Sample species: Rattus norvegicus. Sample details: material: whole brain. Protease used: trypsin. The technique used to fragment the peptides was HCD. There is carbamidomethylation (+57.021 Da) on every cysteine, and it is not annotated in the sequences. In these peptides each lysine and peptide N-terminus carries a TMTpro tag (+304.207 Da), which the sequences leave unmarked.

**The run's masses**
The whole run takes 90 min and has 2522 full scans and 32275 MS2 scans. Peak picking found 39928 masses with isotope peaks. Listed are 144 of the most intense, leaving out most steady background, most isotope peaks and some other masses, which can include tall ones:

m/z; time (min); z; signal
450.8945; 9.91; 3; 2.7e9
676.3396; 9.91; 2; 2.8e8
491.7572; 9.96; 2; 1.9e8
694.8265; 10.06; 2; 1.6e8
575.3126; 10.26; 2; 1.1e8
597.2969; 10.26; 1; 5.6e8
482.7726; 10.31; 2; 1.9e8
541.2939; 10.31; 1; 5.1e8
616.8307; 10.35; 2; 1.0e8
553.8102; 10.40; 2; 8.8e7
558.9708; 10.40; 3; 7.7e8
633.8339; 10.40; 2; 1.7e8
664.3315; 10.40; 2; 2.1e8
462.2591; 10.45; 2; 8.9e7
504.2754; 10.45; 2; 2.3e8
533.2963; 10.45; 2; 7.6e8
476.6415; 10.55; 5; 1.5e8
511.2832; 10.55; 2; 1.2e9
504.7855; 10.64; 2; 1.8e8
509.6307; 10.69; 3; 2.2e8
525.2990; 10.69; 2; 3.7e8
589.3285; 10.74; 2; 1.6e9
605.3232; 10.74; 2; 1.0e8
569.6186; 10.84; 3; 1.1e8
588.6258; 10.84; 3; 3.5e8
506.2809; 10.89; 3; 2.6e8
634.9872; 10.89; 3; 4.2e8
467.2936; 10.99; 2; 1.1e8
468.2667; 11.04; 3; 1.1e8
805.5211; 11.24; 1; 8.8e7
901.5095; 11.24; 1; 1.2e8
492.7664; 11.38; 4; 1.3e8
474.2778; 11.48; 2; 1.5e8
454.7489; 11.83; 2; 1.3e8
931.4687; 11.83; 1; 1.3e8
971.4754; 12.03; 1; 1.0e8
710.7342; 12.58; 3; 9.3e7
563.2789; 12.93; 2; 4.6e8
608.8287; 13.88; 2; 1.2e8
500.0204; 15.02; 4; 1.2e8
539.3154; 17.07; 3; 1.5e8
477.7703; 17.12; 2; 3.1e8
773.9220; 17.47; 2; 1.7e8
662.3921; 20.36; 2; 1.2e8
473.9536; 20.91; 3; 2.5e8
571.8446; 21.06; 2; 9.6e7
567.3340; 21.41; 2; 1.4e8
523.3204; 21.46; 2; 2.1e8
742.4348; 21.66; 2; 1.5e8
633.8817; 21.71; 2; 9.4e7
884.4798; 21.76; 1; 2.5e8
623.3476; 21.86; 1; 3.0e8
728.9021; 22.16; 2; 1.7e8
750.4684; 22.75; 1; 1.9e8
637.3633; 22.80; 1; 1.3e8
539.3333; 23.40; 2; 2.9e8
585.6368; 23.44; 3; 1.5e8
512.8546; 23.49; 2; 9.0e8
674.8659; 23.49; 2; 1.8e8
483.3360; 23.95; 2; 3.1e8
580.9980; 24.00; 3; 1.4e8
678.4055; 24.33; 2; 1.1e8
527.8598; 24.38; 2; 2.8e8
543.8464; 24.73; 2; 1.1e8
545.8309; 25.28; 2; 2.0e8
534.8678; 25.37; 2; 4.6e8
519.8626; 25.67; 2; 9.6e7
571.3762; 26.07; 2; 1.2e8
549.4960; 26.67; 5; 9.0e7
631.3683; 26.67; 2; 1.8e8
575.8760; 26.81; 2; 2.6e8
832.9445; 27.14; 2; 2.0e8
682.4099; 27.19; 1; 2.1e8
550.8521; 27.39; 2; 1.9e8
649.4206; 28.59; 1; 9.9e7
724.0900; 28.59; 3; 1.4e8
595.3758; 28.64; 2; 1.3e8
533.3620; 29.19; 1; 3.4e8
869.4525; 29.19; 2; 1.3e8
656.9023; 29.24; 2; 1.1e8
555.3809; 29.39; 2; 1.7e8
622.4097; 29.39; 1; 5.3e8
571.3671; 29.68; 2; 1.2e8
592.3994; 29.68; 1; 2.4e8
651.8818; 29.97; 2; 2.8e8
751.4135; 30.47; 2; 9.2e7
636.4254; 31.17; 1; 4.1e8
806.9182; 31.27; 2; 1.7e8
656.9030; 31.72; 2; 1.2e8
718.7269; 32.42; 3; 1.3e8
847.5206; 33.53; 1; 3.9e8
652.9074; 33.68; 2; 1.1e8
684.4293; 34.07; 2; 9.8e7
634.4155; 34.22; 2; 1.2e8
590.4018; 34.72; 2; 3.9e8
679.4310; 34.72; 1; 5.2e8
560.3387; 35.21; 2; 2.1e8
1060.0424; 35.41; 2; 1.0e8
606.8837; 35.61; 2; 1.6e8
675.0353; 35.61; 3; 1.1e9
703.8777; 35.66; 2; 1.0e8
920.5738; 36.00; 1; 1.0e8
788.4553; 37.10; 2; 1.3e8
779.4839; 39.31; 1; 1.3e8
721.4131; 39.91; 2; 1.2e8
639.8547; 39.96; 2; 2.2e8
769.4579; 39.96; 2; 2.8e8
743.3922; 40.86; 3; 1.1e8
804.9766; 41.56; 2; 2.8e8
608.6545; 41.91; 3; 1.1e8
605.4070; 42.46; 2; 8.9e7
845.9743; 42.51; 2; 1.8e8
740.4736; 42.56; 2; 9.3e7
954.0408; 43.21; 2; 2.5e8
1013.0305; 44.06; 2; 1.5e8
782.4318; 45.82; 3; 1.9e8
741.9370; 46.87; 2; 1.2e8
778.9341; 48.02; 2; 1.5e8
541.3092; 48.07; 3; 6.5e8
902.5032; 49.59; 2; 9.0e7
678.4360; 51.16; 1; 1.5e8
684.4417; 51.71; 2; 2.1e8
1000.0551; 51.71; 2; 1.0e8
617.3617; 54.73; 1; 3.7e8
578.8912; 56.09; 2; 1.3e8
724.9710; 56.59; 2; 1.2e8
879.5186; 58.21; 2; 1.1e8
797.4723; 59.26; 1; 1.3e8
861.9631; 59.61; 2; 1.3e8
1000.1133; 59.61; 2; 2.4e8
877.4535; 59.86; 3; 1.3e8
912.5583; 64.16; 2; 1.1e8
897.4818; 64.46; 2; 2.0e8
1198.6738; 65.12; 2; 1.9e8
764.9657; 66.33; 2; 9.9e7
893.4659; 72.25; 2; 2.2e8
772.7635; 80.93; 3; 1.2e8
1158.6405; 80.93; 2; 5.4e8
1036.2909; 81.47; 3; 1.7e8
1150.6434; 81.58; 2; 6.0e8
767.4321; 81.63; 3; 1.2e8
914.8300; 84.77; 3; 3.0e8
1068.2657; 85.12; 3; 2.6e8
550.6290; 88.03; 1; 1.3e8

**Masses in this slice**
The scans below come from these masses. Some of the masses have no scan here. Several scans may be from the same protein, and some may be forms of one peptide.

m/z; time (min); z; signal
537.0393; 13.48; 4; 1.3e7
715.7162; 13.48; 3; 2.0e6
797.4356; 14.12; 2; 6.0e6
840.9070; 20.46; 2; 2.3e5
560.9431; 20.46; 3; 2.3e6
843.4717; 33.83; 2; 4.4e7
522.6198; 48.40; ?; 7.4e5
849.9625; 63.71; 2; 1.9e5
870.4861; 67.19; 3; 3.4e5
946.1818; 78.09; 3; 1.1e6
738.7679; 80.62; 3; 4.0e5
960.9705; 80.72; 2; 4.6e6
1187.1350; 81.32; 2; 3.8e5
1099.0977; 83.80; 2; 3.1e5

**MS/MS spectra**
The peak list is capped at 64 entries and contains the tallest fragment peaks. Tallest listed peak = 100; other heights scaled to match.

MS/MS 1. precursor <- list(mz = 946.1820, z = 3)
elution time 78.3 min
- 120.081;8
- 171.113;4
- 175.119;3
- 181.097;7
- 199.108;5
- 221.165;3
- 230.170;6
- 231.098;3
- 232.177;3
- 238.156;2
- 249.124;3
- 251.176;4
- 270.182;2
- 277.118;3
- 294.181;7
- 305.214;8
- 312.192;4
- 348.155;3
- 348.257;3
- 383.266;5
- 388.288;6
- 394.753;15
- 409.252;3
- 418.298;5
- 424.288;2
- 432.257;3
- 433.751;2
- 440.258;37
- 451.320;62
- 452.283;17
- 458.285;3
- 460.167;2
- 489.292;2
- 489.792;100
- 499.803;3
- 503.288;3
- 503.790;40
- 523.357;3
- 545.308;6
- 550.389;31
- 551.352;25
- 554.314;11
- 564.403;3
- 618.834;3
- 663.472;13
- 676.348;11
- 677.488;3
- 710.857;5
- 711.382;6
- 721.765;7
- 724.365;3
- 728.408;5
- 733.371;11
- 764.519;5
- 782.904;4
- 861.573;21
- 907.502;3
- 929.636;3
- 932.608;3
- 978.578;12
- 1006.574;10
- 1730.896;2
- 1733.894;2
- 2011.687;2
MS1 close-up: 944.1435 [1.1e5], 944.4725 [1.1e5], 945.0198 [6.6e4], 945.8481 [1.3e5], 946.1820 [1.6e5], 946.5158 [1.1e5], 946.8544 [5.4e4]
Likeliest peptide: FVCM(ox)LVTEDNVFEAPTLVK
Estimated confidence: 90%
From: CD166 antigen (Alcam, O35112)
Fragment ions:
mz,ion
451.320,y1
550.389,y2
551.352,b2
861.573,y5
452.283,b1
663.472,y3
1006.574,b6-CH4SO
305.214,cleaved tag
120.081,F immonium
294.181,internal PTL-H2O
711.382,b3
764.519,y4
312.192,internal PTL
932.608,y6
523.357,a2
348.155,internal FEA
907.502,b5-CH4SO
460.167,internal TEDN
424.288,a1

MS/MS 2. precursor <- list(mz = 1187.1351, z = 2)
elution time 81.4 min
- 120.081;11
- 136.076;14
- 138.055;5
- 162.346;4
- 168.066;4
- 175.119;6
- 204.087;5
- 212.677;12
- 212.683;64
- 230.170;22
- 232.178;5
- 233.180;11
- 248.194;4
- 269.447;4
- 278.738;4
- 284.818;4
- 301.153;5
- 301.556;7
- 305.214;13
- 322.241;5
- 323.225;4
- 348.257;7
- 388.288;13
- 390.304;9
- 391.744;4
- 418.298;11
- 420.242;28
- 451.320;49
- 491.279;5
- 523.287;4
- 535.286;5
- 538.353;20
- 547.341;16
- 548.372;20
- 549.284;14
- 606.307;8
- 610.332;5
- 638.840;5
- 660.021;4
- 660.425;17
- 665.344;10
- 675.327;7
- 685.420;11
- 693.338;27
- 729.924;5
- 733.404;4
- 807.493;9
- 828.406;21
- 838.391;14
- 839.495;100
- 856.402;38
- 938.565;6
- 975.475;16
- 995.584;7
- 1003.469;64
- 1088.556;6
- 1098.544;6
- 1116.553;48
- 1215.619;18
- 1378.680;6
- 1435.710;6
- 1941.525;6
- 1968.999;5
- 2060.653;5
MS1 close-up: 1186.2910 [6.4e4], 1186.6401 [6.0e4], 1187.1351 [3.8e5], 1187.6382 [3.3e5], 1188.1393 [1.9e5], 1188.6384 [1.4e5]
Likeliest peptide: DEGSYFLVYGVPGFSK
Estimated confidence: 99%
From: Acetylcholinesterase (Ache, P37136)
Fragment ions:
mz,ion
839.495,y5
1003.469,b6
451.320,y1
1116.553,b7
856.402,b5
420.242,b1
693.338,b4
828.406,a5
538.353,y2
1215.619,b8
975.475,a6
136.076,Y immonium
549.284,b2
838.391,b5-H2O
305.214,cleaved tag
120.081,F immonium
685.420,y3
665.344,a4
606.307,b3
995.584,y7
675.327,b4-H2O
1435.710,b10
1098.544,b7-H2O
1088.556,a7
1378.680,b9
938.565,y6

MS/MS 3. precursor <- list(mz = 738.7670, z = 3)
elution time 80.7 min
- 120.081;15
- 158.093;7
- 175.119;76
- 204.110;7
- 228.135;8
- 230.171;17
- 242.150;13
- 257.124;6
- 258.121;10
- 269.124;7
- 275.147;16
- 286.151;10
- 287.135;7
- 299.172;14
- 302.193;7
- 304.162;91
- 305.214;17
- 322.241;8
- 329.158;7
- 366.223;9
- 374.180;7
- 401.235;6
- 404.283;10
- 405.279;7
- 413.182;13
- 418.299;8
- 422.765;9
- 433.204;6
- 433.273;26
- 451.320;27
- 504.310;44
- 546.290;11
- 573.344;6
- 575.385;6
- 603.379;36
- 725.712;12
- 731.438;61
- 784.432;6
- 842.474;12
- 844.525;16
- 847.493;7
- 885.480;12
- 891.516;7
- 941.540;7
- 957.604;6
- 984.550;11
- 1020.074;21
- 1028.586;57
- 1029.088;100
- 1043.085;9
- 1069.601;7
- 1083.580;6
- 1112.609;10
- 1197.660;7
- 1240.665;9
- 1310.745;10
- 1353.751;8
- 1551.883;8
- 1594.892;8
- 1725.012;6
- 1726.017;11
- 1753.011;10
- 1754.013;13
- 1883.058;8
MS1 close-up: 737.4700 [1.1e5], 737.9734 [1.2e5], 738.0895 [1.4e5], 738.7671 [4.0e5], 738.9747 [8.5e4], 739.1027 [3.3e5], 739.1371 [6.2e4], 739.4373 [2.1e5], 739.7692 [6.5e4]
Likeliest peptide: QAVQILQQVTVRLEER
Estimated confidence: 99%
From: Endophilin-A1 (Sh3gl2, O35179)
Fragment ions:
mz,ion
304.162,y2
175.119,y1
731.438,b4
504.310,b2
603.379,b3
433.273,b1
305.214,cleaved tag
844.525,b5
299.172,internal AVQ
242.150,internal QI
885.480,y7-NH3
984.550,y8-NH3
546.290,y4
286.151,y2-H2O
1112.609,y9-NH3
1240.665,y10-NH3
1353.751,y11-NH3
228.135,internal VQ
1594.892,y13-NH3
405.279,a1
891.516,y15^2
287.135,y2-NH3
158.093,y1-NH3
257.124,internal QQ
957.604,b6
433.204,y3
575.385,a3
401.235,y6^2
784.432,y6-NH3

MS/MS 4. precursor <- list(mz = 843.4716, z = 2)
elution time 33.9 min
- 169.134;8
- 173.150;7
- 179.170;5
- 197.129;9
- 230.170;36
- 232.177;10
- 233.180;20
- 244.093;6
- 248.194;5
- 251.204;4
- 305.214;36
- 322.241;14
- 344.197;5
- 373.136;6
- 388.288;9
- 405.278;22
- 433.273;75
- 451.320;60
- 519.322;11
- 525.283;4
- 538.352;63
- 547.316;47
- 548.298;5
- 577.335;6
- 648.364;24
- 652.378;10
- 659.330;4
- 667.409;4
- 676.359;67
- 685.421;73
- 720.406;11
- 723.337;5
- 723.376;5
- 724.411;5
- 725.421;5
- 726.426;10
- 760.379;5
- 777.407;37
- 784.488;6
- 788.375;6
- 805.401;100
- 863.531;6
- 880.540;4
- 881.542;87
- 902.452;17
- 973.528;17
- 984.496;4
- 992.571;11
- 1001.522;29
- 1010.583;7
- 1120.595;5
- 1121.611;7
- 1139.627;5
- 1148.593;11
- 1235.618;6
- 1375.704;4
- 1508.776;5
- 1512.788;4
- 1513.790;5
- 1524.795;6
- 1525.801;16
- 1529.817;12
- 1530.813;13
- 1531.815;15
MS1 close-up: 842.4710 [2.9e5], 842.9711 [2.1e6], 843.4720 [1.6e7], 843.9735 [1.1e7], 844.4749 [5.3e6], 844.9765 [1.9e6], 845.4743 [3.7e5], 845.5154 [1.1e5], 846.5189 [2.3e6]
Likeliest peptide: QNEEPVFSK
Estimated confidence: 99%
From: A-type potassium channel modulatory protein DPP6 (Dpp6, P46101)
Fragment ions:
mz,ion
805.401,b4
881.542,y5
433.273,b1
685.421,y3
676.359,b3
538.352,y2
451.320,y1
547.316,b2
777.407,a4
305.214,cleaved tag
1001.522,b6
648.364,a3
405.278,a1
973.528,a6
902.452,b5
519.322,a2
1148.593,b7
992.571,y6-H2O
197.129,internal PV
169.134,internal PV-CO
1010.583,y6
1121.611,y7-H2O
788.375,b4-NH3
373.136,internal NEE
784.488,y4
244.093,internal NE
863.531,y5-H2O
1235.618,b8
344.197,internal PVF
1139.627,y7
1120.595,a7
667.409,y3-H2O
984.496,b6-NH3
659.330,b3-NH3

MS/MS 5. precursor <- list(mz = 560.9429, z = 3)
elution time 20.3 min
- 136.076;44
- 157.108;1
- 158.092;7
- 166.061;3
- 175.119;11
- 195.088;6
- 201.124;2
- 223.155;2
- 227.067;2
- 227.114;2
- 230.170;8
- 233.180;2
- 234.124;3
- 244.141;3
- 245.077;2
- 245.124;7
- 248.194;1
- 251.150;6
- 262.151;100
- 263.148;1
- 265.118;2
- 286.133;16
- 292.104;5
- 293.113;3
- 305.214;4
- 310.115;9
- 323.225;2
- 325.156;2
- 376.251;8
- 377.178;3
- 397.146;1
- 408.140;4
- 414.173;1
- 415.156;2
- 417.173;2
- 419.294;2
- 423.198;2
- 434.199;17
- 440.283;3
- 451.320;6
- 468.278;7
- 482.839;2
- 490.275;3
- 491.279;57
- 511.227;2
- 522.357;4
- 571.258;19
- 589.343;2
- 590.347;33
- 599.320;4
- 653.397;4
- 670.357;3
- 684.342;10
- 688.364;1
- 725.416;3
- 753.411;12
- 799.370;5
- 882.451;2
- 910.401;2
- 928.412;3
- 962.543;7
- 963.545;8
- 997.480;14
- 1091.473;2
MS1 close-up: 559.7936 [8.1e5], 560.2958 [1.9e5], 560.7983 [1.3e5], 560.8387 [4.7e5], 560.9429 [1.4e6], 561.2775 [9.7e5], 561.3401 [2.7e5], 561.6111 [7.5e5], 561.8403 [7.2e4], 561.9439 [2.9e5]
Likeliest peptide: ADVYEDIHGDSR
Estimated confidence: 99%
From: Splicing factor, arginine/serine-rich 14 (Predicted) (Sugp2, A6KA71)
Fragment ions:
mz,ion
262.151,y2
491.279,b2
136.076,Y immonium
590.347,b3
571.258,y5
434.199,y4
286.133,y5^2
997.480,b6
753.411,b4
175.119,y1
684.342,y6
310.115,internal HGD
376.251,b1
158.092,y1-NH3
245.124,y2-NH3
195.088,internal HG
251.150,internal IH
799.370,y7
408.140,internal YED
305.214,cleaved tag
293.113,internal YE
244.141,y2-H2O
377.178,y3
928.412,y8
725.416,a4
227.067,internal ED-H2O
265.118,internal YE-CO
223.155,internal IH-CO
910.401,y8-H2O
882.451,b5
1091.473,y9
423.198,internal DIHG
245.077,internal ED
417.173,y4-NH3
157.108,y1-H2O
397.146,internal HGDS

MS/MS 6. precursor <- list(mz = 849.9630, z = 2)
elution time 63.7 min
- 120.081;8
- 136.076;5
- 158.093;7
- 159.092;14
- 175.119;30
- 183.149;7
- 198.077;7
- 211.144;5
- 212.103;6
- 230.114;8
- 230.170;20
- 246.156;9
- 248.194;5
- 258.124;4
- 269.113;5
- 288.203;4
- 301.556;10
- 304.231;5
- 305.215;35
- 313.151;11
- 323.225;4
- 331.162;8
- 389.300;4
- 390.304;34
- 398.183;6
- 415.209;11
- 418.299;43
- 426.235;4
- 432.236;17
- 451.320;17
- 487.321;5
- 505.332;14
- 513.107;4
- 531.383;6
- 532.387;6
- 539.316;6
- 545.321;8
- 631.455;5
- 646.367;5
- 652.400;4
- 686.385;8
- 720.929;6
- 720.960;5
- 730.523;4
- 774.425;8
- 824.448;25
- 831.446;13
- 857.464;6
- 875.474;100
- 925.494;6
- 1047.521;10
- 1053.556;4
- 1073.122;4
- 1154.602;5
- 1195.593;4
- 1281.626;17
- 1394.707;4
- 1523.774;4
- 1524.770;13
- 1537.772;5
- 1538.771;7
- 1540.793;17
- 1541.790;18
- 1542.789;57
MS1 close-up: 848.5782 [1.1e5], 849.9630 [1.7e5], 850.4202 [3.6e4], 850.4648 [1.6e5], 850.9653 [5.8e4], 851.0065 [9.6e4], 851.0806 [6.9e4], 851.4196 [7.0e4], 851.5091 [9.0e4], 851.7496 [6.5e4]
Likeliest peptide: LSFGDTQTIWAR
Estimated confidence: 99%
From: Disco-interacting protein 2 homolog C (Dip2c, D3ZZB0)
Fragment ions:
mz,ion
875.474,y7
418.299,b1
305.215,cleaved tag
390.304,a1
175.119,y1
824.448,b5
1281.626,y11
432.236,y3
159.092,W immonium
505.332,b2
313.151,internal TQT-H2O
415.209,y3-NH3
1047.521,y9
246.156,y2
331.162,internal TQT
120.081,F immonium
230.114,internal TQ
774.425,y6
545.321,y4
158.093,y1-NH3
925.494,b6
212.103,internal TQ-H2O
857.464,y7-H2O
487.321,b2-H2O
646.367,y5
1154.602,b8
1053.556,b7
652.400,b3
258.124,internal WA

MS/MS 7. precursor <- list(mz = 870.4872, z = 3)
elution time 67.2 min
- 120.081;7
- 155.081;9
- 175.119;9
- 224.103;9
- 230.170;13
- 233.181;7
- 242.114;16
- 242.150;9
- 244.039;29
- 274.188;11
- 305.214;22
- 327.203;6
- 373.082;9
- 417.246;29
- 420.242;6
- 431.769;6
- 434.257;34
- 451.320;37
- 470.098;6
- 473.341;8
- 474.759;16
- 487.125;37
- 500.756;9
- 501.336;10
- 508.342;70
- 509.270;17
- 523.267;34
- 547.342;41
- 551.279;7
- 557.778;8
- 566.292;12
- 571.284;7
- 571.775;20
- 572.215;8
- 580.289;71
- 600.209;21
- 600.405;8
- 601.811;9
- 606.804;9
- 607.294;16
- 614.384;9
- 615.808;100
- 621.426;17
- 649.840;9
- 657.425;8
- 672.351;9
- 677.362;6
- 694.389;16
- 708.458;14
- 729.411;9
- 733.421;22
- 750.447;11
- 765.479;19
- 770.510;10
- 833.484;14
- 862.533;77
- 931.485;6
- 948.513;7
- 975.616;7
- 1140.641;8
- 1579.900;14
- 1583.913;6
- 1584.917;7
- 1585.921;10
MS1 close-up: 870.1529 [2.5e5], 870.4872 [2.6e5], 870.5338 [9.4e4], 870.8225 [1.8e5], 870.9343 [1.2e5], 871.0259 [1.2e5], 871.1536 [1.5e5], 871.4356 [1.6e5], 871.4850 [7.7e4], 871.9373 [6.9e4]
Likeliest peptide: ELWM(ox)DNNALQVLPGSIGK
Estimated confidence: 90%
From: Leucine-rich repeat-containing protein 7 (Lrrc7, P70587)
Fragment ions:
mz,ion
862.533,y6
508.342,y2
547.342,b2
451.320,y1
434.257,b1
733.421,b3
305.214,cleaved tag
765.479,y5
621.426,y3
242.114,internal PGS
708.458,y4
224.103,internal PGS-H2O
975.616,y7
431.769,y6^2
931.485,b5-CH4SO

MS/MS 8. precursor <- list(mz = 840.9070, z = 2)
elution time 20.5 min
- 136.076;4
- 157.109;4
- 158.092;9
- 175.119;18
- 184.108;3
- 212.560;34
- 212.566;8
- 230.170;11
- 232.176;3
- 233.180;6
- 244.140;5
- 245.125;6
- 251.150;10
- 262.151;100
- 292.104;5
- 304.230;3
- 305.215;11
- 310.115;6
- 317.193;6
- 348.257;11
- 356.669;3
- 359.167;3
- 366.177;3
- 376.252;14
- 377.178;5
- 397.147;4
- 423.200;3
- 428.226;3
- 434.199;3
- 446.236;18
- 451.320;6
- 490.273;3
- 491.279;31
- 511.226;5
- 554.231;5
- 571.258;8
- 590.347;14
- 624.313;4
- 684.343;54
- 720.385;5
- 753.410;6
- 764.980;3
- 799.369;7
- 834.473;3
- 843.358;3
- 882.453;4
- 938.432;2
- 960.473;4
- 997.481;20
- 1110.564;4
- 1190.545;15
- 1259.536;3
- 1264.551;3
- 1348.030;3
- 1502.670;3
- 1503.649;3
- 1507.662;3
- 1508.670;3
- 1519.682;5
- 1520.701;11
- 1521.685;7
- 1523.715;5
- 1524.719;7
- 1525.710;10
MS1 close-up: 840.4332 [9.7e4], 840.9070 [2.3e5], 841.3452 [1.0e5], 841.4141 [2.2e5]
The same neutral mass as scan 5, at another charge and at about the same time. Recurring here: scan 5's b6, y1, y2, y3, y4, y5, y6 and y7.
Likeliest peptide: ADVYEDIHGDSR
Estimated confidence: 90%
From: Splicing factor, arginine/serine-rich 14 (Predicted) (Sugp2, A6KA71)
Fragment ions:
mz,ion
262.151,y2
684.343,y6
491.279,b2
997.481,b6
175.119,y1
1190.545,y10
376.252,b1
590.347,b3
348.257,a1
305.215,cleaved tag
251.150,internal IH
158.092,y1-NH3
571.258,y5
799.369,y7
310.115,internal HGD
245.125,y2-NH3
753.410,b4
554.231,y5-NH3
377.178,y3
244.140,y2-H2O
1110.564,b7
397.147,internal HGDS
136.076,Y immonium
882.453,b5
157.109,y1-H2O
624.313,b8^2
423.200,internal DIHG
434.199,y4
366.177,internal DIH
359.167,y3-H2O
Further peaks fit a co-eluting peptide: AQSELSGAADEAAR, charge 2, m/z 840.43; its peaks: y3 317.193, y4 446.236, b4 720.385, y10 960.473

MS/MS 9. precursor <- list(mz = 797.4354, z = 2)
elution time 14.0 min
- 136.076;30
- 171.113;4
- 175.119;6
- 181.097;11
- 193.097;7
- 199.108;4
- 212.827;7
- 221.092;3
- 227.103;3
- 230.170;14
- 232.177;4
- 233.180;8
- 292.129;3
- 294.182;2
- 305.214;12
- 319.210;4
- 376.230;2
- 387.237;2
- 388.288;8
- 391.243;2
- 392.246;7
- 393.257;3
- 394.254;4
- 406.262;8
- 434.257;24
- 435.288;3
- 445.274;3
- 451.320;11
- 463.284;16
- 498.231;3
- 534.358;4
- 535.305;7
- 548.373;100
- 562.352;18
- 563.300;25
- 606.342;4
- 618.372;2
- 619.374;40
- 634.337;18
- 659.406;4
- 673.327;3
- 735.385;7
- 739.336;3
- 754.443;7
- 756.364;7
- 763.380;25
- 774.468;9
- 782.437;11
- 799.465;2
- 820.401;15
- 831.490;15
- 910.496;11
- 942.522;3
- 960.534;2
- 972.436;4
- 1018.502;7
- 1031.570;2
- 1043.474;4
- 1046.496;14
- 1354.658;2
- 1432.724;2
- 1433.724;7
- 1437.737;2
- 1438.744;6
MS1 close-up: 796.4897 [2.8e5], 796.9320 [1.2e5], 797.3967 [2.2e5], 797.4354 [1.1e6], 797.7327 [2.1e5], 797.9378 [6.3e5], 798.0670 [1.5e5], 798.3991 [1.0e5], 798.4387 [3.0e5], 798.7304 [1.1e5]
Likeliest peptide: EEAEGPEPK
Estimated confidence: 99%
From: Mono-ADP ribosylhydrolase 2 (Macrod2, A0A8I5ZYG2)
Fragment ions:
mz,ion
548.373,y2
563.300,b2
763.380,b4
434.257,b1
634.337,b3
831.490,y5
820.401,b5
1046.496,b7
305.214,cleaved tag
451.320,y1
774.468,y4
406.262,a1
735.385,a4
1018.502,a7
535.305,a2
606.342,a3
659.406,y3-H2O
199.108,internal PE-CO
227.103,internal PE
942.522,y6-H2O
1031.570,y7
960.534,y6

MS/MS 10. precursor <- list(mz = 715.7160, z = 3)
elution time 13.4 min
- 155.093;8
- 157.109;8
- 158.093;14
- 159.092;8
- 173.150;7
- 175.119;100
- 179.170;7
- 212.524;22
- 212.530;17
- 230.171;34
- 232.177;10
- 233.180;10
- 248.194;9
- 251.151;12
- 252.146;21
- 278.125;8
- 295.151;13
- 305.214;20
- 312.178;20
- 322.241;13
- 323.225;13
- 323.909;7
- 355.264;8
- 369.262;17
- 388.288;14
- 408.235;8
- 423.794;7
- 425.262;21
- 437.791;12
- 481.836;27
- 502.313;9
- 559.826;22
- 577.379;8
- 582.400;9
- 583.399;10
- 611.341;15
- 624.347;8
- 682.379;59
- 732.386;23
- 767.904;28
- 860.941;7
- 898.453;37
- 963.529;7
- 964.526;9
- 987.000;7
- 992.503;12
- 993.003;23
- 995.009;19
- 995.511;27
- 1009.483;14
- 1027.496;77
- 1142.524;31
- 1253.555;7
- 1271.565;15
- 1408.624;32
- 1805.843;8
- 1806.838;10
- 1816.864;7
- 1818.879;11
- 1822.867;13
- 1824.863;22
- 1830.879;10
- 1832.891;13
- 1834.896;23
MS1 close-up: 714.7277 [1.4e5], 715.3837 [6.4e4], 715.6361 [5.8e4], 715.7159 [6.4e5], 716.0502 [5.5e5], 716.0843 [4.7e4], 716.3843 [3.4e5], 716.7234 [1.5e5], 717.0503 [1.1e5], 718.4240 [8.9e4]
Likeliest peptide: KHEDESEAWLHR
Estimated confidence: 99%
From: A-type potassium channel modulatory protein DPP6 (Dpp6, P46101)
Fragment ions:
mz,ion
175.119,y1
1027.496,y8
682.379,y5
898.453,y7
1408.624,y11
1142.524,y9
767.904,b8^2
732.386,b7^2
559.826,b4^2
425.262,y3
305.214,cleaved tag
312.178,y2
369.262,b1^2
611.341,y4
1271.565,y10
158.093,y1-NH3
1009.483,y8-H2O
295.151,y2-NH3
437.791,b2^2
251.151,internal LH
502.313,b3^2
159.092,W immonium
157.109,y1-H2O
408.235,y3-NH3
624.347,b5^2
1253.555,y10-H2O
860.941,b9^2

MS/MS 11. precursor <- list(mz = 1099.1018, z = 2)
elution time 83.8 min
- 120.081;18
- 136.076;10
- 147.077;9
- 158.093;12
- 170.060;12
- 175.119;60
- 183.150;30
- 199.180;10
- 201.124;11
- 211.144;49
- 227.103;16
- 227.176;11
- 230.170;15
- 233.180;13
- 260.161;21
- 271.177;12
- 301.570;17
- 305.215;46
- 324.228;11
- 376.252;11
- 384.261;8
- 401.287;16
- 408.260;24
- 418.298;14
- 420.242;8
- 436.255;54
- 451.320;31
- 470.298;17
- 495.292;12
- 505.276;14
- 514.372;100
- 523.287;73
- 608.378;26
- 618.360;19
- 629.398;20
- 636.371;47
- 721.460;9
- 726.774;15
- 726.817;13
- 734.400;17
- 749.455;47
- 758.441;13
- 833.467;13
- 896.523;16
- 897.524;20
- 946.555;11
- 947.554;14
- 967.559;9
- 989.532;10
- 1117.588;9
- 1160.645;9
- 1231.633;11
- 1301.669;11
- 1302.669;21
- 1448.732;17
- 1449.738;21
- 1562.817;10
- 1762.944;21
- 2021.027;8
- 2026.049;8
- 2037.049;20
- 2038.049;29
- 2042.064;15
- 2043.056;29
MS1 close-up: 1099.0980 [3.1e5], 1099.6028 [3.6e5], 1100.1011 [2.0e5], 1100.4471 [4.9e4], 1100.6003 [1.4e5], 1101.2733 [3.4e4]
Likeliest peptide: MSLLFANQTEEDILLR
Estimated confidence: 99%
From: NADH-cytochrome b5 reductase 2 (Cyb5r2, Q6AY12)
Fragment ions:
mz,ion
514.372,y4
523.287,b2
175.119,y1
436.255,b1
636.371,b3
749.455,b4
305.215,cleaved tag
608.378,a3
408.260,a1
1449.738,y12 13C
629.398,y5
618.360,b3-H2O
120.081,F immonium
1448.732,y12
896.523,b5
401.287,y3
505.276,b2-H2O
758.441,y6
158.093,y1-NH3
271.177,y2-NH3
495.292,a2
201.124,internal SL
1301.669,y11
227.176,internal LL
199.180,internal LL-CO
721.460,a4
967.559,b6
384.261,y3-NH3

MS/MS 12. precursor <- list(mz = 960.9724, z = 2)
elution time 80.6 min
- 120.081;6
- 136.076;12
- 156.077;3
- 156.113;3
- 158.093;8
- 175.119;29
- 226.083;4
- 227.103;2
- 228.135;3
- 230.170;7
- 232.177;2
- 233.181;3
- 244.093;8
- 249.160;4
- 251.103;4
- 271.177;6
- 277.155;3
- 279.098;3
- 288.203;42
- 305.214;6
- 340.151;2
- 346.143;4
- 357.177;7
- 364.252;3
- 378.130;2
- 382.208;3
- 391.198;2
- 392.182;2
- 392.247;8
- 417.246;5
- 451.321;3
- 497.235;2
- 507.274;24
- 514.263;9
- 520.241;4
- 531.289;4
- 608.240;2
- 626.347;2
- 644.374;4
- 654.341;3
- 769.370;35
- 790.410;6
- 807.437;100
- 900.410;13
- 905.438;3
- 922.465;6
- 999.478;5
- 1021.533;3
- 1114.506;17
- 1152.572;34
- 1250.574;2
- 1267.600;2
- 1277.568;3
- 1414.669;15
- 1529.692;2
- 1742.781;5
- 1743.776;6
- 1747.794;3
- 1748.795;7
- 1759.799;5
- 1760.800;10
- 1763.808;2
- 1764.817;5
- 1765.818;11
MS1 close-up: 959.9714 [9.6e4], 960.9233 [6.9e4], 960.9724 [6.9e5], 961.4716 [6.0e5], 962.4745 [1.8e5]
Likeliest peptide: SDFDMVDYLNELR
Estimated confidence: 99%
From: Importin subunit beta-1 (Kpnb1, P52296)
Fragment ions:
mz,ion
807.437,y6
288.203,y2
769.370,b4
1152.572,y9
175.119,y1
507.274,b2
1114.506,b7
1414.669,y11
900.410,b5
136.076,Y immonium
514.263,y4-NH3
158.093,y1-NH3
244.093,internal NE
392.247,b1
357.177,internal LNE
120.081,F immonium
790.410,y6-NH3
922.465,y7
305.214,cleaved tag
271.177,y2-NH3
999.478,b6
417.246,y3
531.289,y4
346.143,internal DMV
226.083,internal NE-H2O
249.160,internal YL-CO
644.374,y5
251.103,internal DY-CO
520.241,internal YLNE
1277.568,b8
279.098,internal DY
277.155,internal YL
1021.533,y8
364.252,a1
905.438,y7-NH3
654.341,b3
228.135,internal LN
391.198,internal YLN
378.130,internal DFD
1529.692,y12
1267.600,y10
626.347,a3
1250.574,y10-NH3
392.182,internal DYL

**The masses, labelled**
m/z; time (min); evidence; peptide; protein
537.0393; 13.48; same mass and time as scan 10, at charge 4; KHEDESEAWLHR; Dpp6
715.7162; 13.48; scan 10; KHEDESEAWLHR; Dpp6
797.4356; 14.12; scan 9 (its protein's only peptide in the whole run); EEAEGPEPK; Macrod2 (rests on one peptide)
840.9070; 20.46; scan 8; ADVYEDIHGDSR; Sugp2
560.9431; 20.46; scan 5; ADVYEDIHGDSR; Sugp2
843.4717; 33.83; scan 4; QNEEPVFSK; Dpp6
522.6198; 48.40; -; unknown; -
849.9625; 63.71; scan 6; LSFGDTQTIWAR; Dip2c
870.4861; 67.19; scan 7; ELWM(ox)DNNALQVLPGSIGK; Lrrc7
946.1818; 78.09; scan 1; FVCM(ox)LVTEDNVFEAPTLVK; Alcam
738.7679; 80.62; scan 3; QAVQILQQVTVRLEER; Sh3gl2
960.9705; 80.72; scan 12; SDFDMVDYLNELR; Kpnb1
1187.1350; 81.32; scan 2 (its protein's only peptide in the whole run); DEGSYFLVYGVPGFSK; Ache (rests on one peptide)
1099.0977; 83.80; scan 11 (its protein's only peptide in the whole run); MSLLFANQTEEDILLR; Cyb5r2 (rests on one peptide)

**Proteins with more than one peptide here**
- Scans 4 and 10: 2 peptides of A-type potassium channel modulatory protein DPP6 (Dpp6, P46101). These scans cover residues 415-435 of its 859 residues.